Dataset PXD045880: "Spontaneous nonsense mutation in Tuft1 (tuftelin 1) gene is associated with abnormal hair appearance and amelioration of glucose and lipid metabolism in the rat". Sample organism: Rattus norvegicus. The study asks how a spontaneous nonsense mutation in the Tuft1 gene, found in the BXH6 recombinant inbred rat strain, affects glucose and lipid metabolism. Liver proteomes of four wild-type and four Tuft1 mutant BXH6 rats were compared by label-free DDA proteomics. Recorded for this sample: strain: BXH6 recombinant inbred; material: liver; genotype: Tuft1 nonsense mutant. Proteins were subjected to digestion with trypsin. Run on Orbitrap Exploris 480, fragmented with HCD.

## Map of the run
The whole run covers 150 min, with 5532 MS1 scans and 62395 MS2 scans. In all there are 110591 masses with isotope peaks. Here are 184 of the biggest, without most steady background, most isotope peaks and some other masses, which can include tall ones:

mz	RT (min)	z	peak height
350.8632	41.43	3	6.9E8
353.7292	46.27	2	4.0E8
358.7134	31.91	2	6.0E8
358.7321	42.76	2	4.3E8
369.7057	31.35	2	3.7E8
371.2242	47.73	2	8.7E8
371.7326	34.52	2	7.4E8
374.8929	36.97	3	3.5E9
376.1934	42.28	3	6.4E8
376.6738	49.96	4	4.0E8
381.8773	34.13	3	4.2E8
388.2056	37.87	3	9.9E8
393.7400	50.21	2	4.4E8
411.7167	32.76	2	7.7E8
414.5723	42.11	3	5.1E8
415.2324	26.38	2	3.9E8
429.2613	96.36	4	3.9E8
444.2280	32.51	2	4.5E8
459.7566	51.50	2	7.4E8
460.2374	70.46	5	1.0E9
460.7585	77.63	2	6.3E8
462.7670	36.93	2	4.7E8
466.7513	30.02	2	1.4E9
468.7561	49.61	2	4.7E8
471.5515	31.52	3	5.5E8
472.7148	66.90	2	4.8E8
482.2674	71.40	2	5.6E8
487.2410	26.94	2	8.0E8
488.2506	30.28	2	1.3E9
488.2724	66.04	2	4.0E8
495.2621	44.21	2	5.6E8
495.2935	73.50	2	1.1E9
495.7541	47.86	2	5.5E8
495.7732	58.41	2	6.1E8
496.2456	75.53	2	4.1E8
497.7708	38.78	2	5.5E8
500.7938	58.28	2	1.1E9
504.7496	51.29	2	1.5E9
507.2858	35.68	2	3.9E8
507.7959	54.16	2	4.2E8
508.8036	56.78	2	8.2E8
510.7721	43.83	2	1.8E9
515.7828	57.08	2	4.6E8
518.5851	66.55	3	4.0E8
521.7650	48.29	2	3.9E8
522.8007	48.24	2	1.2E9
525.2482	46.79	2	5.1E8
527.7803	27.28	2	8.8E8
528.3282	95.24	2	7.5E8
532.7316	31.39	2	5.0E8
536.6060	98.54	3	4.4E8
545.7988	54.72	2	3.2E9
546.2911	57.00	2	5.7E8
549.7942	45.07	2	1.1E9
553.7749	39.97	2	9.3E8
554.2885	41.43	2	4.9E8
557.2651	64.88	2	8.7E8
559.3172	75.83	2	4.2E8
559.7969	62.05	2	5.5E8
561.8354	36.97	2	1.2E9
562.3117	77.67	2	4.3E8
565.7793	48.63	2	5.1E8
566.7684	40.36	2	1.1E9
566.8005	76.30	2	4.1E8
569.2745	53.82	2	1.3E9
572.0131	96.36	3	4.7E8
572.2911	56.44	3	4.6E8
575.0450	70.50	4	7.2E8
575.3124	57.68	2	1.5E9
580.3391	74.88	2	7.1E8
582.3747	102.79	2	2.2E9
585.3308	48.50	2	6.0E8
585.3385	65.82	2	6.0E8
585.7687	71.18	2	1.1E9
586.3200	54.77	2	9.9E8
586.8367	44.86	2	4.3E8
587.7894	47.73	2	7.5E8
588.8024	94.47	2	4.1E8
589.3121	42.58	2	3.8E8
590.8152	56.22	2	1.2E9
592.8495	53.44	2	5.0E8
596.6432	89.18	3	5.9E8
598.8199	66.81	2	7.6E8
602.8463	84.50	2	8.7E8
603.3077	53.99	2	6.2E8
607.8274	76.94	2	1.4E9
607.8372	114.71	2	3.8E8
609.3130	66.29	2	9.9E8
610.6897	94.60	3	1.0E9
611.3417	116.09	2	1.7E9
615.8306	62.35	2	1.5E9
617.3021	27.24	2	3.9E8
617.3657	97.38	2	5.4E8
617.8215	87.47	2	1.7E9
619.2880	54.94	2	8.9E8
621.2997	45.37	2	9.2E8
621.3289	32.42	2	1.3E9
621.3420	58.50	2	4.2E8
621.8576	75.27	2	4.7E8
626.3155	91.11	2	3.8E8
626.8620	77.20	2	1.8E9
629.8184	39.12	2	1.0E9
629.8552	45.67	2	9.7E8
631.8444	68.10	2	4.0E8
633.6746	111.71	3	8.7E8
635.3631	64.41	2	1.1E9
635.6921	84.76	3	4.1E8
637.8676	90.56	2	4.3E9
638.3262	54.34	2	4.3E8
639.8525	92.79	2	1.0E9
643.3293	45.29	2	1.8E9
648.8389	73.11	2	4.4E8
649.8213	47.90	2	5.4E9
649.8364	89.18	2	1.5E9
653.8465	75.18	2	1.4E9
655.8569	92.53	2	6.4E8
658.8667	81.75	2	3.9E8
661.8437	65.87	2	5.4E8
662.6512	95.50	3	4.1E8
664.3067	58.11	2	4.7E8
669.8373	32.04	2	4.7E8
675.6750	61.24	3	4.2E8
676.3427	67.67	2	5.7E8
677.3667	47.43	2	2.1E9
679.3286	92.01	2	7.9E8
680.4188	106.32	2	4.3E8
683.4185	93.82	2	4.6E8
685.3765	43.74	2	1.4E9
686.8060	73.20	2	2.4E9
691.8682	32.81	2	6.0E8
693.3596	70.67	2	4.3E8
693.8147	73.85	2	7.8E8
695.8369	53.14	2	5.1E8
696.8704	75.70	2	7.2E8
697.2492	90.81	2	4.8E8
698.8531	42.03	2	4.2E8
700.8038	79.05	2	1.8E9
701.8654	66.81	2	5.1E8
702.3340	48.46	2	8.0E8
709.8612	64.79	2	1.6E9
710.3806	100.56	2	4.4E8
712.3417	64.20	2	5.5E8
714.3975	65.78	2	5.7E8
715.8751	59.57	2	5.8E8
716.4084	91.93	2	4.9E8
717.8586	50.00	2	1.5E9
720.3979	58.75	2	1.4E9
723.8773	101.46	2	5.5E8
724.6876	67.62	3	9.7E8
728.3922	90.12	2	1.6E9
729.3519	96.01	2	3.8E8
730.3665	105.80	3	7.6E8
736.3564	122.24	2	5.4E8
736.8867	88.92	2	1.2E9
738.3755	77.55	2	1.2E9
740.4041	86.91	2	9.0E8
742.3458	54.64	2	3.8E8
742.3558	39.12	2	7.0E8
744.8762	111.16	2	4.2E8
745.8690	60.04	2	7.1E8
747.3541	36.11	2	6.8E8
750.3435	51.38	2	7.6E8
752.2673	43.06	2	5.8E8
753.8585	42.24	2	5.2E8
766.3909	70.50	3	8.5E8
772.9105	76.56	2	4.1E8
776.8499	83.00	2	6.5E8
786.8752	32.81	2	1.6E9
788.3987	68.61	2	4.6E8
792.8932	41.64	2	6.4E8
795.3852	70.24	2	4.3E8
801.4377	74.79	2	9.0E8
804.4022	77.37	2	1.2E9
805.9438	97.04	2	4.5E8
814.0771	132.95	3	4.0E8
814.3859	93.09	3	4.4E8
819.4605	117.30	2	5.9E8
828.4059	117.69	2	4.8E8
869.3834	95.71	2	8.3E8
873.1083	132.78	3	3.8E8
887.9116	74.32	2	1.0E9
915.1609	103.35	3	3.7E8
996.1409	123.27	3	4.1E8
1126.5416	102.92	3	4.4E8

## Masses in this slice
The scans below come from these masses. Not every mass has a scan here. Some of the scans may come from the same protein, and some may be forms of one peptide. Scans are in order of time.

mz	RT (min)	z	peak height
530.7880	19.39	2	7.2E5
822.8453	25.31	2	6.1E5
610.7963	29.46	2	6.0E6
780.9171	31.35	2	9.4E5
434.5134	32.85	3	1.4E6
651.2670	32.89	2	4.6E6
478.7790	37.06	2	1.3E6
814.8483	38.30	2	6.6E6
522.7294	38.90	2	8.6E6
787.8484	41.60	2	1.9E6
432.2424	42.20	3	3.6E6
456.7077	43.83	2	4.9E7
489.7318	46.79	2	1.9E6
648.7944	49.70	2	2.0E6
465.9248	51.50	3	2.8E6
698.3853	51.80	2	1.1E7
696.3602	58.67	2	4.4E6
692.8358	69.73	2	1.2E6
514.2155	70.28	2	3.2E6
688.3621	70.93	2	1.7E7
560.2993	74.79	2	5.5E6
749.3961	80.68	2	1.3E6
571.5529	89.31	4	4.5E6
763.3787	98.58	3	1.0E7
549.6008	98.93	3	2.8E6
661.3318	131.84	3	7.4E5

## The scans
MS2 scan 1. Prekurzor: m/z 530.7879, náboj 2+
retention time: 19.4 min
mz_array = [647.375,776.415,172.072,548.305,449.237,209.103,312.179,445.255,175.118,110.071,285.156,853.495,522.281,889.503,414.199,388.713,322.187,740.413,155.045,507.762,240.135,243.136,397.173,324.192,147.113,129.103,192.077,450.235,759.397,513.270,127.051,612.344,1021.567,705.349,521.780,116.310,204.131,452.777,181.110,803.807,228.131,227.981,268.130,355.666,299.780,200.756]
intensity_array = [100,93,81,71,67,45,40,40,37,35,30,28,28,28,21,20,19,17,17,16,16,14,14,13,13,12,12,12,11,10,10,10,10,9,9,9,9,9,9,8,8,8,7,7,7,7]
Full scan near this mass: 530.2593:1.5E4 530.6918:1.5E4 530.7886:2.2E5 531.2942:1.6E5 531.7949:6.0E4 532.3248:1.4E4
Peak annotations: imm H 110.071; b2-NH3 155.045; b2 172.072; y1 175.118; LE internal 243.136; b3-NH3 268.130; b3 285.156; y2 312.179; y5²⁺ 324.192; y6²⁺ 388.713; b4-NH3 397.173; b4 414.199; y7²⁺ 445.255; y3 449.237; b5 513.270; precursor-H2O²⁺ 521.780; y4 548.305; b6 612.344; y5 647.375; y6-NH3 759.397; y6 776.415; y7 889.503
ID: GNLEVVHHR
Match confidence: secure, 99%

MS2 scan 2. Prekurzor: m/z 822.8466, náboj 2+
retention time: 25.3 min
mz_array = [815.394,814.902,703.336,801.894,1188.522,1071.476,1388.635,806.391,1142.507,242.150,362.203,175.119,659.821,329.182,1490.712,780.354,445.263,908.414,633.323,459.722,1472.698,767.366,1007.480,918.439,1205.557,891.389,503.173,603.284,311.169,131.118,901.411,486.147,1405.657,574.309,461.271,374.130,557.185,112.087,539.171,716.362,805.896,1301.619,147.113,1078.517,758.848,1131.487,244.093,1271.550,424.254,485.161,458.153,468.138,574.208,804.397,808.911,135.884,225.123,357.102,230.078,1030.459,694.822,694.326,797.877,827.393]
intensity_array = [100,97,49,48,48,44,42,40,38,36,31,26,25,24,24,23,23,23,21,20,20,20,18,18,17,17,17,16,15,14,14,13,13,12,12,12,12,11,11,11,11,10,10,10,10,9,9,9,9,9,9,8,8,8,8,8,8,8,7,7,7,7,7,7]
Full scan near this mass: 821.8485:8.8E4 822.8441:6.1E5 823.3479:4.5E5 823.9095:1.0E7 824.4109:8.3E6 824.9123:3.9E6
Peak annotations: y1 147.113; b4-NH3 357.102; y3 362.203; b4 374.130; y4 461.271; b5-H2O 485.161; b5-NH3 486.147; b5 503.173; b6-NH3 557.185; b6 574.208; y6 633.323; y7 780.354; y8-NH3 891.389; y8 908.414; y9-CH4SO 1007.480; y9 1071.476; y10-CH4SO 1078.517; y10 1142.507; y11 1271.550
ID: SGDNEAYQM[Oxidation]GDVSQK
Match confidence: secure, 99%

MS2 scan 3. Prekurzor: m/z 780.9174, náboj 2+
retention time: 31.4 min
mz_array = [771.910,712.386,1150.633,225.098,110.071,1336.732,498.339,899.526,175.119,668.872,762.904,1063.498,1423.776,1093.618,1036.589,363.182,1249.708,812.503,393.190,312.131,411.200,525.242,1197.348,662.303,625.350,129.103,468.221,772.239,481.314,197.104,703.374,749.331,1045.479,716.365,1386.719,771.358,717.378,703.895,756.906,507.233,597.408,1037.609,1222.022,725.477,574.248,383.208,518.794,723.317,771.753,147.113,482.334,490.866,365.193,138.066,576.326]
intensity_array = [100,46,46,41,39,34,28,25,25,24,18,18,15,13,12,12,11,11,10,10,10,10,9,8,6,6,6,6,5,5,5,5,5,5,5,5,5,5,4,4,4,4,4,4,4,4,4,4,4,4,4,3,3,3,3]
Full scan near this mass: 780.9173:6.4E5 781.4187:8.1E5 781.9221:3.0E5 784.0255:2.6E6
Peak annotations: imm H 110.071; y1 175.119; a2 197.104; b2 225.098; b3 312.131; b4-H2O 393.190; b4 411.200; b5 468.221; y4-NH3 481.314; y4 498.339; b6-H2O 507.233; y9²⁺ 518.794; b6 525.242; y5 597.408; y12²⁺ 625.350; b7 662.303; y13²⁺ 668.872; y14-H2O²⁺ 703.374; y14²⁺ 712.386; y6 725.477; b8 749.331; precursor-H2O²⁺ 771.910; y7 812.503; y8 899.526; y9 1036.589; b11-H2O 1045.479; b11 1063.498; y10 1093.618; y11 1150.633; y12 1249.708; y13 1336.732; b14 1386.719; y14 1423.776
ID: HSSVGGHSSQVPLLR
Match confidence: secure, 99%

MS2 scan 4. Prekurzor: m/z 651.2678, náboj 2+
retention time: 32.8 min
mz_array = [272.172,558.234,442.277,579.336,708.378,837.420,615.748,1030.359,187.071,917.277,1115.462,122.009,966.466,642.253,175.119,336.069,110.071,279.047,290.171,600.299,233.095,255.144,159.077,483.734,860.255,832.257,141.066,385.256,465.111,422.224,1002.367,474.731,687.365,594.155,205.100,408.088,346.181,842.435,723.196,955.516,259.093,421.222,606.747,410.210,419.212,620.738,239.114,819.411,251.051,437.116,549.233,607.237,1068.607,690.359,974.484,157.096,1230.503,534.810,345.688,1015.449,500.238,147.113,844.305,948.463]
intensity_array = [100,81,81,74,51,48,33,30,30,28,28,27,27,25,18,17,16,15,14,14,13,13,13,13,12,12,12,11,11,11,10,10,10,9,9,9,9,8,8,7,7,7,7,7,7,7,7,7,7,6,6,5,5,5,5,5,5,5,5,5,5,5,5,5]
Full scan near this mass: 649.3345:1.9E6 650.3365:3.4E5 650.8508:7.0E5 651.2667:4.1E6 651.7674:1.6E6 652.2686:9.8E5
Peak annotations: imm H 110.071; a2 159.077; y1 175.119; b2 187.071; C[Methylthio]E-CO internal 251.051; y2-NH3 255.144; EE internal 259.093; y2 272.172; C[Methylthio]E internal 279.047; y5²⁺ 290.171; b3 336.069; y6-H2O²⁺ 345.688; y6-NH3²⁺ 346.181; y3 385.256; C[Methylthio]EE internal 408.088; y7-H2O²⁺ 410.210; y7²⁺ 419.212; a4 437.116; y4 442.277; b4 465.111; y8-H2O²⁺ 474.731; y8²⁺ 483.734; y9-H2O²⁺ 549.233; y9²⁺ 558.234; y5 579.336; b5 594.155; y10-H2O²⁺ 606.747; y10-NH3²⁺ 607.237; y10²⁺ 615.748; y6 708.378; b6 723.196; y7-H2O 819.411; a7 832.257; y7 837.420; b7 860.255; b8 917.277; y8 966.466; a9 1002.367; b9 1030.359; y9 1115.462
ID: ADC[Methylthio]EEEHGIPR
Match confidence: secure, 99%

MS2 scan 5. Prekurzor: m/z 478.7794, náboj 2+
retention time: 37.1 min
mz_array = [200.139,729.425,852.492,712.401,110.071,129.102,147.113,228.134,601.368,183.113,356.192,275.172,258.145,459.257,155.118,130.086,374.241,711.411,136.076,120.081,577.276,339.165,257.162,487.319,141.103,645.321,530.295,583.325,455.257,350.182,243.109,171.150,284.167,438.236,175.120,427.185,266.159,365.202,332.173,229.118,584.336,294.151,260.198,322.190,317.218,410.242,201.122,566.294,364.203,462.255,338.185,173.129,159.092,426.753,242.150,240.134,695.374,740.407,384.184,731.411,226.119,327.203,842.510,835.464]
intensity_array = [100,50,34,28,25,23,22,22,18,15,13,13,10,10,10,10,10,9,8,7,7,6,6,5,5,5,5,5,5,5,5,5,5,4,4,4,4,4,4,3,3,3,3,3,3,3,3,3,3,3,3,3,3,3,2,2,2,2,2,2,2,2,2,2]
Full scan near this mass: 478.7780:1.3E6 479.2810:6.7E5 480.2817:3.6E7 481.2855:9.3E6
Peak annotations: y1-H2O 129.102; y1-NH3 130.086; y1 147.113; a2 200.139; b2 228.134; IQ internal 242.150; QN internal 243.109; y2-H2O 257.162; y2-NH3 258.145; y2 275.172; NLV internal 327.203; b3-H2O 338.185; b3-NH3 339.165; b3 356.192; y3 374.241; y4 487.319; b5-NH3 566.294; b5 583.325; y5-NH3 584.336; y5 601.368; y6-NH3 712.401; y6 729.425; y7 842.510
ID: NIQNLVQK
Match confidence: secure, 99%

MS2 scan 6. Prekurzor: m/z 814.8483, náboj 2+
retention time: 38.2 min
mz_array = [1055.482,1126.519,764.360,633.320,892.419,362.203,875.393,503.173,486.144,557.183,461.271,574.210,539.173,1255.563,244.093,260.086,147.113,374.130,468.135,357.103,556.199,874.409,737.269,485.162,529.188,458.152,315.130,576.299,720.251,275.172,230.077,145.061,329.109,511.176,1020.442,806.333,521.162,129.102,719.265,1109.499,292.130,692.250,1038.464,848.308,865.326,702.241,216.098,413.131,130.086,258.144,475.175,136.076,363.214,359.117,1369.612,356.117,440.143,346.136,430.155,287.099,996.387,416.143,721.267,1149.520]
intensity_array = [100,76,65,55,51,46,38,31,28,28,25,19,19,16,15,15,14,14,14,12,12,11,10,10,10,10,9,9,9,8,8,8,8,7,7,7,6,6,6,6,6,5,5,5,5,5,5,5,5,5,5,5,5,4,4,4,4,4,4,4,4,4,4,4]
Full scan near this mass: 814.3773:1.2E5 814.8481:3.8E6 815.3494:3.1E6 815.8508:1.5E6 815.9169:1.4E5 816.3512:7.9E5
Against scan 2, this peptide measures about 16.00 Da lighter. Recurring here: that scan's b4, b5, b6, y1, y3, y4 and y6. Moved by the same mass: that scan's y7 to 764.360, y8 to 892.419, y9 to 1055.482, y10 to 1126.519, y11 to 1255.563.
Peak annotations: y1-H2O 129.102; y1-NH3 130.086; imm Y 136.076; b2 145.061; y1 147.113; SQ internal 216.098; DN internal 230.077; NE internal 244.093; y2-NH3 258.144; b3 260.086; y2 275.172; GDN internal 287.099; YQ internal 292.130; NEA internal 315.130; a4 346.136; b4-H2O 356.117; b4-NH3 357.103; DNE internal 359.117; y3 362.203; b4 374.130; GDNE internal 416.143; DNEA internal 430.155; y4 461.271; a5 475.175; b5-H2O 485.162; b5-NH3 486.144; b5 503.173; b6-H2O 556.199; b6-NH3 557.183; b6 574.210; y5 576.299; y6 633.320; b7-H2O 719.265; b7-NH3 720.251; b7 737.269; y7 764.360; precursor-NH3²⁺ 806.333; b8-NH3 848.308; b8 865.326; y8-H2O 874.409; y8-NH3 875.393; y8 892.419; y9-NH3 1038.464; y9 1055.482; y10-NH3 1109.499; y10 1126.519; y11 1255.563; y12 1369.612
ID: SGDNEAYQMGDVSQK
Match confidence: secure, 99%

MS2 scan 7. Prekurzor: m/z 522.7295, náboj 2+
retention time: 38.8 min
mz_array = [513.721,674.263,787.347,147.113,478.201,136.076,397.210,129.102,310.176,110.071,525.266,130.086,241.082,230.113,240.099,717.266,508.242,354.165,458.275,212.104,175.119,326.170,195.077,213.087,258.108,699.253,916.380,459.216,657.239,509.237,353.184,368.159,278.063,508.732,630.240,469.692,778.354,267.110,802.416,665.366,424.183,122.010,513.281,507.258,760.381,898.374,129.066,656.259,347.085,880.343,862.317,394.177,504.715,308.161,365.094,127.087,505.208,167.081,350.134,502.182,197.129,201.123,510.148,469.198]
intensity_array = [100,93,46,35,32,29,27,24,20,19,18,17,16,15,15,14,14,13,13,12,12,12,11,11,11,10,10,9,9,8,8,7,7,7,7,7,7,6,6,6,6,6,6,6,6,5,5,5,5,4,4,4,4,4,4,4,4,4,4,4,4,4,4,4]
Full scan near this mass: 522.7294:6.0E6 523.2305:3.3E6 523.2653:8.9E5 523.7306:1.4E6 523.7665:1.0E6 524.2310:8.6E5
Peak annotations: y1-H2O 129.102; y1-NH3 130.086; imm Y 136.076; y1 147.113; a2 230.113; b2-H2O 240.099; b2-NH3 241.082; b2 258.108; C[Methylthio]Q internal 278.063; y2 310.176; C[Methylthio]QS-H2O internal 347.085; b3-H2O 353.184; b3-NH3 354.165; C[Methylthio]QS internal 365.094; y6²⁺ 394.177; y3 397.210; b4-H2O 502.182; y4-H2O 507.258; y4-NH3 508.242; precursor-H2O²⁺ 513.721; y4 525.266; b5-H2O 630.240; y5-H2O 656.259; y5-NH3 657.239; y5 674.263; b6-H2O 717.266; y6 787.347; y7-H2O 898.374
ID: QEIC[Methylthio]QSYK
Match confidence: secure, 99%

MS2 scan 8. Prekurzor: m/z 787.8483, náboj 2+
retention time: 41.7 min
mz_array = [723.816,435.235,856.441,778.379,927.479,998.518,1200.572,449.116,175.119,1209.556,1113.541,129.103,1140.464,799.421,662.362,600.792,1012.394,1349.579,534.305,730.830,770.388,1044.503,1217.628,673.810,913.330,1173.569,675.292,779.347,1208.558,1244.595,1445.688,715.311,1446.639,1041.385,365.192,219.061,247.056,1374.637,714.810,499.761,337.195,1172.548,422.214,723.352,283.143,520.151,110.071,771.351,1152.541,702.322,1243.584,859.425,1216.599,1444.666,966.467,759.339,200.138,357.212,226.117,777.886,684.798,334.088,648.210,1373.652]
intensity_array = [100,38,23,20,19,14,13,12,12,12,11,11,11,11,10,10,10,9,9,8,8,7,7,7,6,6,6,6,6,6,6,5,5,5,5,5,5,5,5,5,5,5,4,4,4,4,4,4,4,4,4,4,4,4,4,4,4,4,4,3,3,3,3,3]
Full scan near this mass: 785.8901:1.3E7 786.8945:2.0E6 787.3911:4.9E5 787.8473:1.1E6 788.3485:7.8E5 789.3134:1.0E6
Peak annotations: imm H 110.071; y1 175.119; PC[Methylthio]-CO internal 219.061; b3 226.117; PC[Methylthio] internal 247.056; PC[Methylthio]S internal 334.088; HQV internal 365.192; GHQV internal 422.214; y3 435.235; PC[Methylthio]SD internal 449.116; y9²⁺ 499.761; PC[Methylthio]SDA internal 520.151; y4 534.305; y11²⁺ 600.792; b7 648.210; y5 662.362; y12²⁺ 675.292; y13-H2O²⁺ 714.810; y13-NH3²⁺ 715.311; y13²⁺ 723.816; y14²⁺ 759.339; y6 799.421; y7 856.441; b10 913.330; y8 927.479; y9 998.518; b11 1041.385; y10 1113.541; b12 1140.464; y11 1200.572; y12 1349.579; y13 1446.639
ID: GAPC[Methylthio]SDAAGHQVPYR
Match confidence: secure, 99%

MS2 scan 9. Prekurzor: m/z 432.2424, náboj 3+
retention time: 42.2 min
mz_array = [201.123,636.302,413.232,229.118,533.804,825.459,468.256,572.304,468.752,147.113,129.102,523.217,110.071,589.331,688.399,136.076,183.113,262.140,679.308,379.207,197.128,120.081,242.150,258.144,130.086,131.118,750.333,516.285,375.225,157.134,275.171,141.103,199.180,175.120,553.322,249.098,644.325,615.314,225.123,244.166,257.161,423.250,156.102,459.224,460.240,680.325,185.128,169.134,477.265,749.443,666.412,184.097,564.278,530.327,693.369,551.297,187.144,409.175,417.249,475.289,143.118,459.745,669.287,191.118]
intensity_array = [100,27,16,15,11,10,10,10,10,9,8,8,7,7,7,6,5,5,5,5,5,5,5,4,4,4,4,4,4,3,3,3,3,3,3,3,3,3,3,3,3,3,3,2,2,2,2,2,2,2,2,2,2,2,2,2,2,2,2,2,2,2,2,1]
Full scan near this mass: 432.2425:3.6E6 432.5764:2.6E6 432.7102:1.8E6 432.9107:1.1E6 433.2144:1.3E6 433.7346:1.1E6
Peak annotations: imm H 110.071; y1-H2O 129.102; y1-NH3 130.086; y1 147.113; a2 201.123; b2 229.118; LQ internal 242.150; y2-H2O 257.161; y2-NH3 258.144; y2 275.171; LQH internal 379.207; y7²⁺ 413.232; y8-H2O²⁺ 468.256; y8-NH3²⁺ 468.752; y4 475.289; y8²⁺ 477.265; y9²⁺ 533.804; y5-NH3 572.304; y5 589.331; y6 688.399; y7 825.459
ID: DLLQHVNTVQK
Match confidence: secure, 99%

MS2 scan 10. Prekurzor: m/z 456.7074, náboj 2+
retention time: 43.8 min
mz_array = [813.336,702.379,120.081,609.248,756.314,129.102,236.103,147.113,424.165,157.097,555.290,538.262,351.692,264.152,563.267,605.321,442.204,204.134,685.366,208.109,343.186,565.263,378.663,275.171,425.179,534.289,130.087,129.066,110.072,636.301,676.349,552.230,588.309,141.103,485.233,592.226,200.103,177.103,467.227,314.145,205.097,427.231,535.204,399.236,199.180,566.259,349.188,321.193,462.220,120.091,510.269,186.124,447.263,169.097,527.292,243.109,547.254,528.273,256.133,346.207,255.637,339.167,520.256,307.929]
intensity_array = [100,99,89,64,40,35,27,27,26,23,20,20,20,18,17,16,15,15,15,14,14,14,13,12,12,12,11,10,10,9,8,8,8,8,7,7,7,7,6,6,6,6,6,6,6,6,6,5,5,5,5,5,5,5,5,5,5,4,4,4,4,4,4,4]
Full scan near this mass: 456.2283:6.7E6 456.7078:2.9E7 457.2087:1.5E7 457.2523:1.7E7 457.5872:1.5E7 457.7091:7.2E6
Peak annotations: imm F 120.081; AG internal 129.066; a2 129.102; y1-NH3 130.087; y1 147.113; b2 157.097; GF-CO internal 177.103; y2-H2O 186.124; y2 204.134; GF internal 205.097; y3 275.171; y7²⁺ 378.663; y4 424.165; y5-NH3 535.204; y5 552.230; y6-NH3 592.226; y6 609.248; y7 756.314; y8 813.336
ID: VGFGQC[Methylthio]AGK
Match confidence: secure, 99%

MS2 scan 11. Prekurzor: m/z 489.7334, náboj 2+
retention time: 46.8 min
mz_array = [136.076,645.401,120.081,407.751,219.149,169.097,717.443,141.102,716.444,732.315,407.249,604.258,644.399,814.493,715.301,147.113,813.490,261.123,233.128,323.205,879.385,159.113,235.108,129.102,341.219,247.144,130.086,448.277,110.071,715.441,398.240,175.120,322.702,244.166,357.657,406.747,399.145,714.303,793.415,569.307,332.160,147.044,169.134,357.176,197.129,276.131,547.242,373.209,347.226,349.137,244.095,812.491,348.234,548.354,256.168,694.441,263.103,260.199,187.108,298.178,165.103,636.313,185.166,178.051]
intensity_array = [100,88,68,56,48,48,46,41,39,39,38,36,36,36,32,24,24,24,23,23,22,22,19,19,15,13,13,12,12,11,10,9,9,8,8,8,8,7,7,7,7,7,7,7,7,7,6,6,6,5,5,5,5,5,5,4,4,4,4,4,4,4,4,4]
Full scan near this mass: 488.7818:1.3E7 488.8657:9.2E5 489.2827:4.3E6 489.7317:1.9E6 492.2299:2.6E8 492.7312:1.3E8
Peak annotations: imm F 120.081; y1-H2O 129.102; y1-NH3 130.086; y1 147.113; a2 219.149; y2 244.166; b2 247.144; y3-H2O 323.205; y3 341.219; y4 398.240; y5 547.242; y6 604.258; y7 732.315; y8 879.385
ID: VFQGC[Methylthio]GPPK
Match confidence: probable, 90%

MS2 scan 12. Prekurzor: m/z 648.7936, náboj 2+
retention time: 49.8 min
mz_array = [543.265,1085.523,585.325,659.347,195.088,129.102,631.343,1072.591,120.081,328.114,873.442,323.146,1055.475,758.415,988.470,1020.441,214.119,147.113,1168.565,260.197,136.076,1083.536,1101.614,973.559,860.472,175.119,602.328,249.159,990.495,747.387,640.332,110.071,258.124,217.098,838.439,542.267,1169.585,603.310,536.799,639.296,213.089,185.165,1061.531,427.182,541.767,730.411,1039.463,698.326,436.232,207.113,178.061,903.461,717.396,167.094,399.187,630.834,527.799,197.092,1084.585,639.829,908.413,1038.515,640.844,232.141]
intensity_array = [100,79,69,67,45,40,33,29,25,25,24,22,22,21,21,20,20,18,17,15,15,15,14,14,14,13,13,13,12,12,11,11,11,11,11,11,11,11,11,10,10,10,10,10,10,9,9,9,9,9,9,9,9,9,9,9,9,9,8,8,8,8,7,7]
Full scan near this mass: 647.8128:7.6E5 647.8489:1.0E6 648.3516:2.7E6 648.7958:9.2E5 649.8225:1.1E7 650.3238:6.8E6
Peak annotations: y1 175.119; b2 258.124; y8 908.413; y9 1039.463
ID: AWMAVM[Oxidation]SEAER
Match confidence: probable, 90%

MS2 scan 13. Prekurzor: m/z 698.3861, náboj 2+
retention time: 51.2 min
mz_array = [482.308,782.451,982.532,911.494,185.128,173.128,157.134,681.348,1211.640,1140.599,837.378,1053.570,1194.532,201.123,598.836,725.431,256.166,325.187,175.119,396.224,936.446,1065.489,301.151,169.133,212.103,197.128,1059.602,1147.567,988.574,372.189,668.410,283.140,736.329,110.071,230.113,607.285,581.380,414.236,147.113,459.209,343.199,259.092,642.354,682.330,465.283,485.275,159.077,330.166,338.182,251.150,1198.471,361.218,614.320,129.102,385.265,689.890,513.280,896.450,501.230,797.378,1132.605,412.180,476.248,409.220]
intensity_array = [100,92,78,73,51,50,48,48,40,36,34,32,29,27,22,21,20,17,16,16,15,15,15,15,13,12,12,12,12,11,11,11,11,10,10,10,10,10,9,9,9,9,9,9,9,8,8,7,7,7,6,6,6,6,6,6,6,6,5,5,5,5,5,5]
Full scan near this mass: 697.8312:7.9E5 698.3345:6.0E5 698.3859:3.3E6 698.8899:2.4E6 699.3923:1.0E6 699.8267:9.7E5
Peak annotations: a2 157.134; AS internal 159.077; VP-CO internal 169.133; y1 175.119; b2 185.128; VP internal 197.128; ASA-H2O internal 212.103; ASA internal 230.113; b3 256.166; ASAA internal 301.151; b4-H2O 325.187; b4 343.199; b5-H2O 396.224; b5 414.236; y4-NH3 465.283; y4 482.308; b6 485.275; y5 581.380; b7 614.320; y6 668.410; y7 725.431; y8 782.451; b10-H2O 797.378; b11-H2O 896.450; y9 911.494; y10 982.532; y11 1053.570; y12 1140.599; y13 1211.640
ID: AIASAAEGGSVPPIR
Match confidence: secure, 99%
Likely co-fragmented peptide: TVEEVTEMDSVR (2+, m/z 697.83): b2 201.123; b3 330.166; y3 361.218; b4 459.209; y4 476.248; y5 607.285; y6 736.329; y7 837.378; y8 936.446; y9 1065.489; y10 1194.532

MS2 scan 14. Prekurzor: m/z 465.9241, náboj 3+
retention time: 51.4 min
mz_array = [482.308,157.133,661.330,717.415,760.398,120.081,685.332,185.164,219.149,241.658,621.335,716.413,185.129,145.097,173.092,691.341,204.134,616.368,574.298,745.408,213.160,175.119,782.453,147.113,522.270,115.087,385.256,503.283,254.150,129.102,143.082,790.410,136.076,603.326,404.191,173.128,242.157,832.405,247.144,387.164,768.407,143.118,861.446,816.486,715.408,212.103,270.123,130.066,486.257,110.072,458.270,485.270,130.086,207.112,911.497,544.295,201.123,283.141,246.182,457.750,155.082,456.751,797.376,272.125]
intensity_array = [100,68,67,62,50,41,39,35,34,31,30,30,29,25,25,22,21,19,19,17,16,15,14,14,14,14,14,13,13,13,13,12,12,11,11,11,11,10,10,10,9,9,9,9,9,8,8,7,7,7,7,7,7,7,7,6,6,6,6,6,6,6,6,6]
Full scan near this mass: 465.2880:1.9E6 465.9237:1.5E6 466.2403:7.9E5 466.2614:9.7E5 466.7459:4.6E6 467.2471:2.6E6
The same neutral mass as scan 13, in a different charge state and at about the same time. Recurring here: scan 13's b2, b6, y1, y4, y8 and y9.
Peak annotations: a2 157.133; y1 175.119; b2 185.129; y4²⁺ 241.658; AAE internal 272.125; y3 385.256; y4 482.308; b6 485.270; y8 782.453; b10-H2O 797.376; y9 911.497
ID: AIASAAEGGSVPPIR
Match confidence: probable, 90%

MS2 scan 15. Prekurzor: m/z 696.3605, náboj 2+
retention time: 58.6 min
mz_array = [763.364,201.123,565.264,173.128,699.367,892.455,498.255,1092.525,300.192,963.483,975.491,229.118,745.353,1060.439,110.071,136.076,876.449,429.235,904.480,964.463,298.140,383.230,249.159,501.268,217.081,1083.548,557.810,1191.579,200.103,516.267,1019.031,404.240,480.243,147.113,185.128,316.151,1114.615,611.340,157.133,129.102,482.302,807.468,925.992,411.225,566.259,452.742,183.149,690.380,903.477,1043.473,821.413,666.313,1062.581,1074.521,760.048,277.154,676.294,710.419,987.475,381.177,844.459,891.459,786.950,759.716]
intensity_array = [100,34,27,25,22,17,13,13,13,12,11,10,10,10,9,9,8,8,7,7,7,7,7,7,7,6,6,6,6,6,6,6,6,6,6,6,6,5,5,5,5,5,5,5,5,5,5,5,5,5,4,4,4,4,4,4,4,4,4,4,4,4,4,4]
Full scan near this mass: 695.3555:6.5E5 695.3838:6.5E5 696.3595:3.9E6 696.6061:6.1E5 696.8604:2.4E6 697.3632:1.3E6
Peak annotations: y1-H2O 129.102; y1 147.113; a2 173.128; b2 201.123; ES internal 217.081; VE internal 229.118; VES-H2O internal 298.140; b3 300.192; VES internal 316.151; y3 381.177; b4-H2O 411.225; b4 429.235; b5-H2O 498.255; y5-CH4SO 501.268; b5 516.267; y5 565.264; b6-H2O 611.340; y6 666.313; y7-CH4SO 699.367; y7-H2O 745.353; y7 763.364; y8 876.449; y9 963.483; y10-H2O 1074.521; y10 1092.525
ID: SLVESIPTPSM[Oxidation]SK
Match confidence: secure, 99%

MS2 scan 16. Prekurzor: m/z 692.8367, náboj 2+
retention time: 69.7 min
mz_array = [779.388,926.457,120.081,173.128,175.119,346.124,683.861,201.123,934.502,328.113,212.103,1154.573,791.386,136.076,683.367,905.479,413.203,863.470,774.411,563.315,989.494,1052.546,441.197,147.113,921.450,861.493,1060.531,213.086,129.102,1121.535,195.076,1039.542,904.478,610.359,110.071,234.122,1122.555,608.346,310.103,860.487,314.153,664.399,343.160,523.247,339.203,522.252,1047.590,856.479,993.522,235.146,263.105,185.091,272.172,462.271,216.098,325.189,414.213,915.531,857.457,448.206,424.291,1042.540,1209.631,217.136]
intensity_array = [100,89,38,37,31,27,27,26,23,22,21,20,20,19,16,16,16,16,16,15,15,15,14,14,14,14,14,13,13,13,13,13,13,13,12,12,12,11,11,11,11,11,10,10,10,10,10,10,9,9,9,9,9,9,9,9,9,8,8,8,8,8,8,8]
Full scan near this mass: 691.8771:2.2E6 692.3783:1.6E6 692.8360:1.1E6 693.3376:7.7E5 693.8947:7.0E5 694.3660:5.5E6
Peak annotations: imm F 120.081; y1 175.119; b2-H2O 213.086; b3-H2O 328.113; b3 346.124; b4-H2O 441.197; y4 462.271; y5 563.315; y7 779.388; y8 926.457; y9 1039.542; y10 1154.573
ID: ETDLFSETSSIR
Match confidence: secure, 99%

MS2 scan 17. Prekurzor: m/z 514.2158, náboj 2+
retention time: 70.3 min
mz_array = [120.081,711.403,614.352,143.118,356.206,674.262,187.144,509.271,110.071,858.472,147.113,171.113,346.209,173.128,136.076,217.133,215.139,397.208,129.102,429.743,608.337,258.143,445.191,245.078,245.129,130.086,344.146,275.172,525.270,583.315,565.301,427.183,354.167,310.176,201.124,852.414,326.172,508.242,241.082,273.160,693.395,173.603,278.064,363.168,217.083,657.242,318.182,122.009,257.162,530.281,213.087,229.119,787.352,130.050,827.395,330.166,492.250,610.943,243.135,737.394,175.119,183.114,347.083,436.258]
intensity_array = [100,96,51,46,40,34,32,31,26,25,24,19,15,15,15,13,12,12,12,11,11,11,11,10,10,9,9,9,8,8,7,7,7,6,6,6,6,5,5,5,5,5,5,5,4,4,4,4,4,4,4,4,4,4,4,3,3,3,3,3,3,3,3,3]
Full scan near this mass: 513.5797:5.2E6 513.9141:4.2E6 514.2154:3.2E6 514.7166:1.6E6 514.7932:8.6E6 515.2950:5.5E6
Compared with scan 7, this peptide measures about 17.03 Da lighter. The peaks in common include that scan's y1, y2, y3, y4, y5 and y6. Moved by the same mass: scan 7's b2 to 241.082.
Peak annotations: y1-H2O 129.102; y1-NH3 130.086; imm Y 136.076; y1 147.113; a2 213.087; b2 241.082; y2 310.176; a3 326.172; b3 354.167; y3 397.208; y4-NH3 508.242; y4 525.270; y5-NH3 657.242; y5 674.262; y6 787.352
ID: [Gln->pyro-Glu]-QEIC[Methylthio]QSYK
Match confidence: secure, 99%

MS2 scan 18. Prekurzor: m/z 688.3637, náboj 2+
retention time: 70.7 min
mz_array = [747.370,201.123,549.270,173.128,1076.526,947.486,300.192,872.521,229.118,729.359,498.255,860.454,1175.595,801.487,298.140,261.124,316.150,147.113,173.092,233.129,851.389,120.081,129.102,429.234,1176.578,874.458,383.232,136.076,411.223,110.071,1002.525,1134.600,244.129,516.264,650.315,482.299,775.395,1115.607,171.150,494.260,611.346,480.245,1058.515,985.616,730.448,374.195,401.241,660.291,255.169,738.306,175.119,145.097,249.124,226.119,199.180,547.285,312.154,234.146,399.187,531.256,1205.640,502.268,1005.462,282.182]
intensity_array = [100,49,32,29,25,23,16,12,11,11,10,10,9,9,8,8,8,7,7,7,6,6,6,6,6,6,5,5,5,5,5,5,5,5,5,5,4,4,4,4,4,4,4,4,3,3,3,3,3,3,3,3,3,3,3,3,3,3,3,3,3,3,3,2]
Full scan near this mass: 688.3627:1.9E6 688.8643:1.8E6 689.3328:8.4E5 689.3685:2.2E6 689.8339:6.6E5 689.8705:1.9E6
Relative to scan 15, the neutral mass is about 15.99 Da lighter. The peaks in common include that scan's b2, b3, b4, b5 and y1. Shifted by that mass: scan 15's y5 to 549.270, y6 to 650.315, y7 to 747.370, y8 to 860.454, y9 to 947.486.
Peak annotations: y1-H2O 129.102; y1 147.113; a2 173.128; b2 201.123; VE internal 229.118; y2 234.146; b3-H2O 282.182; VES-H2O internal 298.140; b3 300.192; VES internal 316.150; a4 401.241; b4-H2O 411.223; b4 429.234; b5-H2O 498.255; b5 516.264; y5-H2O 531.256; y5 549.270; y6 650.315; y7-H2O 729.359; y7 747.370; y8 860.454; y9 947.486; y10-H2O 1058.515; y10 1076.526; y11 1175.595
ID: SLVESIPTPSMSK
Match confidence: secure, 99%

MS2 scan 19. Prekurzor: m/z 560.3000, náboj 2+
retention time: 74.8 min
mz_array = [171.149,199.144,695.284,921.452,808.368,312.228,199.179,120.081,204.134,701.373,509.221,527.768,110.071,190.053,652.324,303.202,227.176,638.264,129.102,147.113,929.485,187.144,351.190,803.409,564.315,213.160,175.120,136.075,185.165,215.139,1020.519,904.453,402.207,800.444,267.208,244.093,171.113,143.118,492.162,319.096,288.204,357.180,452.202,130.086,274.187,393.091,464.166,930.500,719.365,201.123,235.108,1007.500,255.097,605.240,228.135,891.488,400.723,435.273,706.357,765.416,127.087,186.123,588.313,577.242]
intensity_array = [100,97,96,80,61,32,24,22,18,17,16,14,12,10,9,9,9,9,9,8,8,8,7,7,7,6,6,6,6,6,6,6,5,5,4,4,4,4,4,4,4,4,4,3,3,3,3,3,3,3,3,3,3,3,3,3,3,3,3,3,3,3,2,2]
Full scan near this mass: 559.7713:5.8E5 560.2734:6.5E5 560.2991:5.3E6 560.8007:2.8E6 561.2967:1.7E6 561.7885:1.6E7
Peak annotations: y1-H2O 129.102; y1-NH3 130.086; LG-CO internal 143.118; y1 147.113; LG internal 171.113; a2 171.149; VL-CO internal 185.165; y2-H2O 186.123; b2 199.144; LL-CO internal 199.179; y2 204.134; VL internal 213.160; LL internal 227.176; GEG internal 244.093; y3 303.202; b3 312.228; LGEG internal 357.180; GEGC[Methylthio] internal 393.091; y4 452.202; y5 509.221; y6 638.264; y7 695.284; y8 808.368; y9 921.452; y10 1020.519
ID: VVLLGEGC[Methylthio]VGK
Match confidence: secure, 99%

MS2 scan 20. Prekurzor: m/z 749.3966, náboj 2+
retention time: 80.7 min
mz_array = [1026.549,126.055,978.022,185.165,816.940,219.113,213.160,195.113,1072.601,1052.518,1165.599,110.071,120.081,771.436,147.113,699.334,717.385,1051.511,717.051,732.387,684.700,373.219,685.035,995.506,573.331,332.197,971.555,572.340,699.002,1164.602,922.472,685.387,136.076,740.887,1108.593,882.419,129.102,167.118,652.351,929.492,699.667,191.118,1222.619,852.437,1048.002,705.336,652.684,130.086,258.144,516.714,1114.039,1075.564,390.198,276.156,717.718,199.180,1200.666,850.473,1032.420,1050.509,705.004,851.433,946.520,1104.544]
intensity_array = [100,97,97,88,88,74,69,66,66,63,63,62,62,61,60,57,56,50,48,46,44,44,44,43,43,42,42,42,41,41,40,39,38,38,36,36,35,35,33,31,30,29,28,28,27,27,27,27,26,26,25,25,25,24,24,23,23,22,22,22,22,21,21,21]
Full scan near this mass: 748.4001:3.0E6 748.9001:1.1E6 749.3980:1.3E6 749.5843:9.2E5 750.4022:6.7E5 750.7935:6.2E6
Peak annotations: imm F 120.081; y1-H2O 129.102; y1-NH3 130.086; imm Y 136.076; y1 147.113; y2-H2O 258.144; y2 276.156; y3 390.198; precursor-NH3²⁺ 740.887; b7 882.419; b8 995.506; b9 1108.593; b10 1222.619
ID: RPYNFFGILNEK
Match confidence: probable, 90%

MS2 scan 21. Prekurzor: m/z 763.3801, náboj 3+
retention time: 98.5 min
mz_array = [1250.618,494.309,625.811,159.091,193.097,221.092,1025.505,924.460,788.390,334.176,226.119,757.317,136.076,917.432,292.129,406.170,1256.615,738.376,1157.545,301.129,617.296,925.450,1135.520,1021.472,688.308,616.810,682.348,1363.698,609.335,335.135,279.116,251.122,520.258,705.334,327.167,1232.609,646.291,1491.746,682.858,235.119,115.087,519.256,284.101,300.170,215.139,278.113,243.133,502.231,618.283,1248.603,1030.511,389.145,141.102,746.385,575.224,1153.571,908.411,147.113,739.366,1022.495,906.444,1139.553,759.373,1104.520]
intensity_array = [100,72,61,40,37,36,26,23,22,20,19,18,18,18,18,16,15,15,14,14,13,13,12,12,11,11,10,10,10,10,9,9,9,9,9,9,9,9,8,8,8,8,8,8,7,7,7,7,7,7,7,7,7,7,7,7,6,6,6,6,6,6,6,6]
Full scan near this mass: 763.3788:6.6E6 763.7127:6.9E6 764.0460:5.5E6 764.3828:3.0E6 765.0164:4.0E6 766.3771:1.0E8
Peak annotations: imm Y 136.076; y1 147.113; imm W 159.091; a2 193.097; b2 221.092; PQ internal 226.119; PH internal 235.119; NY internal 278.113; YGA internal 292.129; IW internal 300.170; WN internal 301.129; PQT internal 327.167; b3 334.176; NYG internal 335.135; NYGA internal 406.170; y4 494.309; b4 520.258; y5 609.335; y10-H2O²⁺ 616.810; y10-NH3²⁺ 617.296; y10²⁺ 625.811; y11²⁺ 682.348; y6 738.376; y13²⁺ 746.385; PQTWED internal 757.317; y7-H2O 906.444; y7 924.460; b9-NH3 1021.472; y8 1025.505; y9 1153.571; y10-H2O 1232.609; y10 1250.618; y11 1363.698; y13 1491.746
ID: GYIWNYGALPQTWEDPHLK
Match confidence: secure, 99%

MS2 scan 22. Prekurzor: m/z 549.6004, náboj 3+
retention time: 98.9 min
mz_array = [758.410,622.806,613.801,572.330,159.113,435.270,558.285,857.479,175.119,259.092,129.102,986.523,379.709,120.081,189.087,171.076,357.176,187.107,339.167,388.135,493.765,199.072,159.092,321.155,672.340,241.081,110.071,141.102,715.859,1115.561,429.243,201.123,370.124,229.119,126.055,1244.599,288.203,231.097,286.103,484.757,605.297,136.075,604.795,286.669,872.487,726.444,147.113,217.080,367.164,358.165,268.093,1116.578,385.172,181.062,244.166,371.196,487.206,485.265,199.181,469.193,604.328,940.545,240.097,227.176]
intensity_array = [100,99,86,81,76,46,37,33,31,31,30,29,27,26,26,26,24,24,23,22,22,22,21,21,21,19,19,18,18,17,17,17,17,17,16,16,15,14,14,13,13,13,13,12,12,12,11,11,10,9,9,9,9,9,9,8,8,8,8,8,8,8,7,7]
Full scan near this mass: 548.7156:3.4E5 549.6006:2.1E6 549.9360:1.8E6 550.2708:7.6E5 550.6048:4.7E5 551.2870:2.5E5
Peak annotations: imm H 110.071; imm F 120.081; imm W 159.092; SV-CO internal 159.113; y1 175.119; SV internal 187.107; a2 189.087; b2-H2O 199.072; VE-CO internal 201.123; b2 217.080; VE internal 229.119; EE-CO internal 231.097; EE-H2O internal 241.081; EE internal 259.092; b3-H2O 286.103; y4²⁺ 286.669; y2 288.203; EEE-H2O internal 370.124; y5-NH3²⁺ 371.196; y5²⁺ 379.709; b4-H2O 385.172; EEE internal 388.135; y6²⁺ 429.243; y3 435.270; y7-H2O²⁺ 484.757; VEEE internal 487.206; y7²⁺ 493.765; y8²⁺ 558.285; y4 572.330; y9-H2O²⁺ 613.801; y9²⁺ 622.806; y10²⁺ 672.340; y11²⁺ 715.859; y5 758.410; y6 857.479; y7 986.523; y8 1115.561; y9 1244.599
ID: ESSVEEEVWHFLR
Match confidence: secure, 99%

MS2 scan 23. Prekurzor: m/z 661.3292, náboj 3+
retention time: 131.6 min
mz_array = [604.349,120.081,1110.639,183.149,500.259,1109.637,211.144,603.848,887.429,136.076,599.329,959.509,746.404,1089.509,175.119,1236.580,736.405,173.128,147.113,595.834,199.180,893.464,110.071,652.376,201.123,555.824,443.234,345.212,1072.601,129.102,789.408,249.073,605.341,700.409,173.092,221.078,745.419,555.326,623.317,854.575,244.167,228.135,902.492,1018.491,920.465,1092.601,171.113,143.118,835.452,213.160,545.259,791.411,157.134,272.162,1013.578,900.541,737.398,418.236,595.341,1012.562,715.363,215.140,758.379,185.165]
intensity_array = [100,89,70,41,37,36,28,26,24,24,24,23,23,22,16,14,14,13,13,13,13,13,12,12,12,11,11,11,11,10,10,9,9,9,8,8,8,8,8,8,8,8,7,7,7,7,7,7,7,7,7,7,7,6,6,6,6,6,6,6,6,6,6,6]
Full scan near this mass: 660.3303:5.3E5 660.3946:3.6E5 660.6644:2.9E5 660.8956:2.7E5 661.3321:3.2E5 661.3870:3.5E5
Peak annotations: imm F 120.081; y1 175.119; y4 443.234; y5 500.259; b9²⁺ 545.259; y6 599.329; y7 746.404; b7 887.429; y8 893.464; b9 1089.509; b10 1236.580
ID: RLDMELEMAFFVGPGNR
Match confidence: secure, 99%

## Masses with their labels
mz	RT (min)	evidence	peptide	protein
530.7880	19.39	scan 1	GNLEVVHHR	Elp1
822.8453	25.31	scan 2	SGDNEAYQM[Oxidation]GDVSQK	Ssbp1
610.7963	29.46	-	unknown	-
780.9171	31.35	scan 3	HSSVGGHSSQVPLLR	Lsr
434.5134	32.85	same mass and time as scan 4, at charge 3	ADC[Methylthio]EEEHGIPR	Ppa2
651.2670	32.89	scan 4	ADC[Methylthio]EEEHGIPR	Ppa2
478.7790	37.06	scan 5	NIQNLVQK	Ciao3
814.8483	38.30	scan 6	SGDNEAYQMGDVSQK	Ssbp1
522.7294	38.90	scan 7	QEIC[Methylthio]QSYK	Anxa6
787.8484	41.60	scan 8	GAPC[Methylthio]SDAAGHQVPYR	Ctbs
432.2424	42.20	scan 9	DLLQHVNTVQK	Mgll
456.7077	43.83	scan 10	VGFGQC[Methylthio]AGK	Fah
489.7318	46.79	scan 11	VFQGC[Methylthio]GPPK	-
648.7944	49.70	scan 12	AWMAVM[Oxidation]SEAER	Pacsin2
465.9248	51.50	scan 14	AIASAAEGGSVPPIR	Aifm1
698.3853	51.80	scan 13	AIASAAEGGSVPPIR	Aifm1
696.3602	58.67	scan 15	SLVESIPTPSM[Oxidation]SK	Ppa2
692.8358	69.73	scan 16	ETDLFSETSSIR	Elp1
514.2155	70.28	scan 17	[Gln->pyro-Glu]-QEIC[Methylthio]QSYK	Anxa6
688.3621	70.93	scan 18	SLVESIPTPSMSK	Ppa2
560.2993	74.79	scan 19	VVLLGEGC[Methylthio]VGK	Rab21
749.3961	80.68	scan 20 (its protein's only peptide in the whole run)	RPYNFFGILNEK	Tmem62 (rests on one peptide)
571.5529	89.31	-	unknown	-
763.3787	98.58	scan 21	GYIWNYGALPQTWEDPHLK	Ppa2
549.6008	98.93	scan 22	ESSVEEEVWHFLR	a variant or close relative of Ppa2
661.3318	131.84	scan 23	RLDMELEMAFFVGPGNR	Fah

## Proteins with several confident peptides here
- Scans 1 and 16: 2 peptides of Elongator complex protein 1 (Elp1, Q8VHU4). These scans cover residues 713-721 and 1161-1172 of its 1331 residues.
- Scans 4, 15, 18, 21 and 22: 4 peptides of inorganic diphosphatase (Ppa2, D4A830) or of its close relatives.
- Scans 10 and 23: 2 peptides of Fumarylacetoacetase (Fah, P25093). These scans cover residues 195-211 and 403-411 of its 419 residues.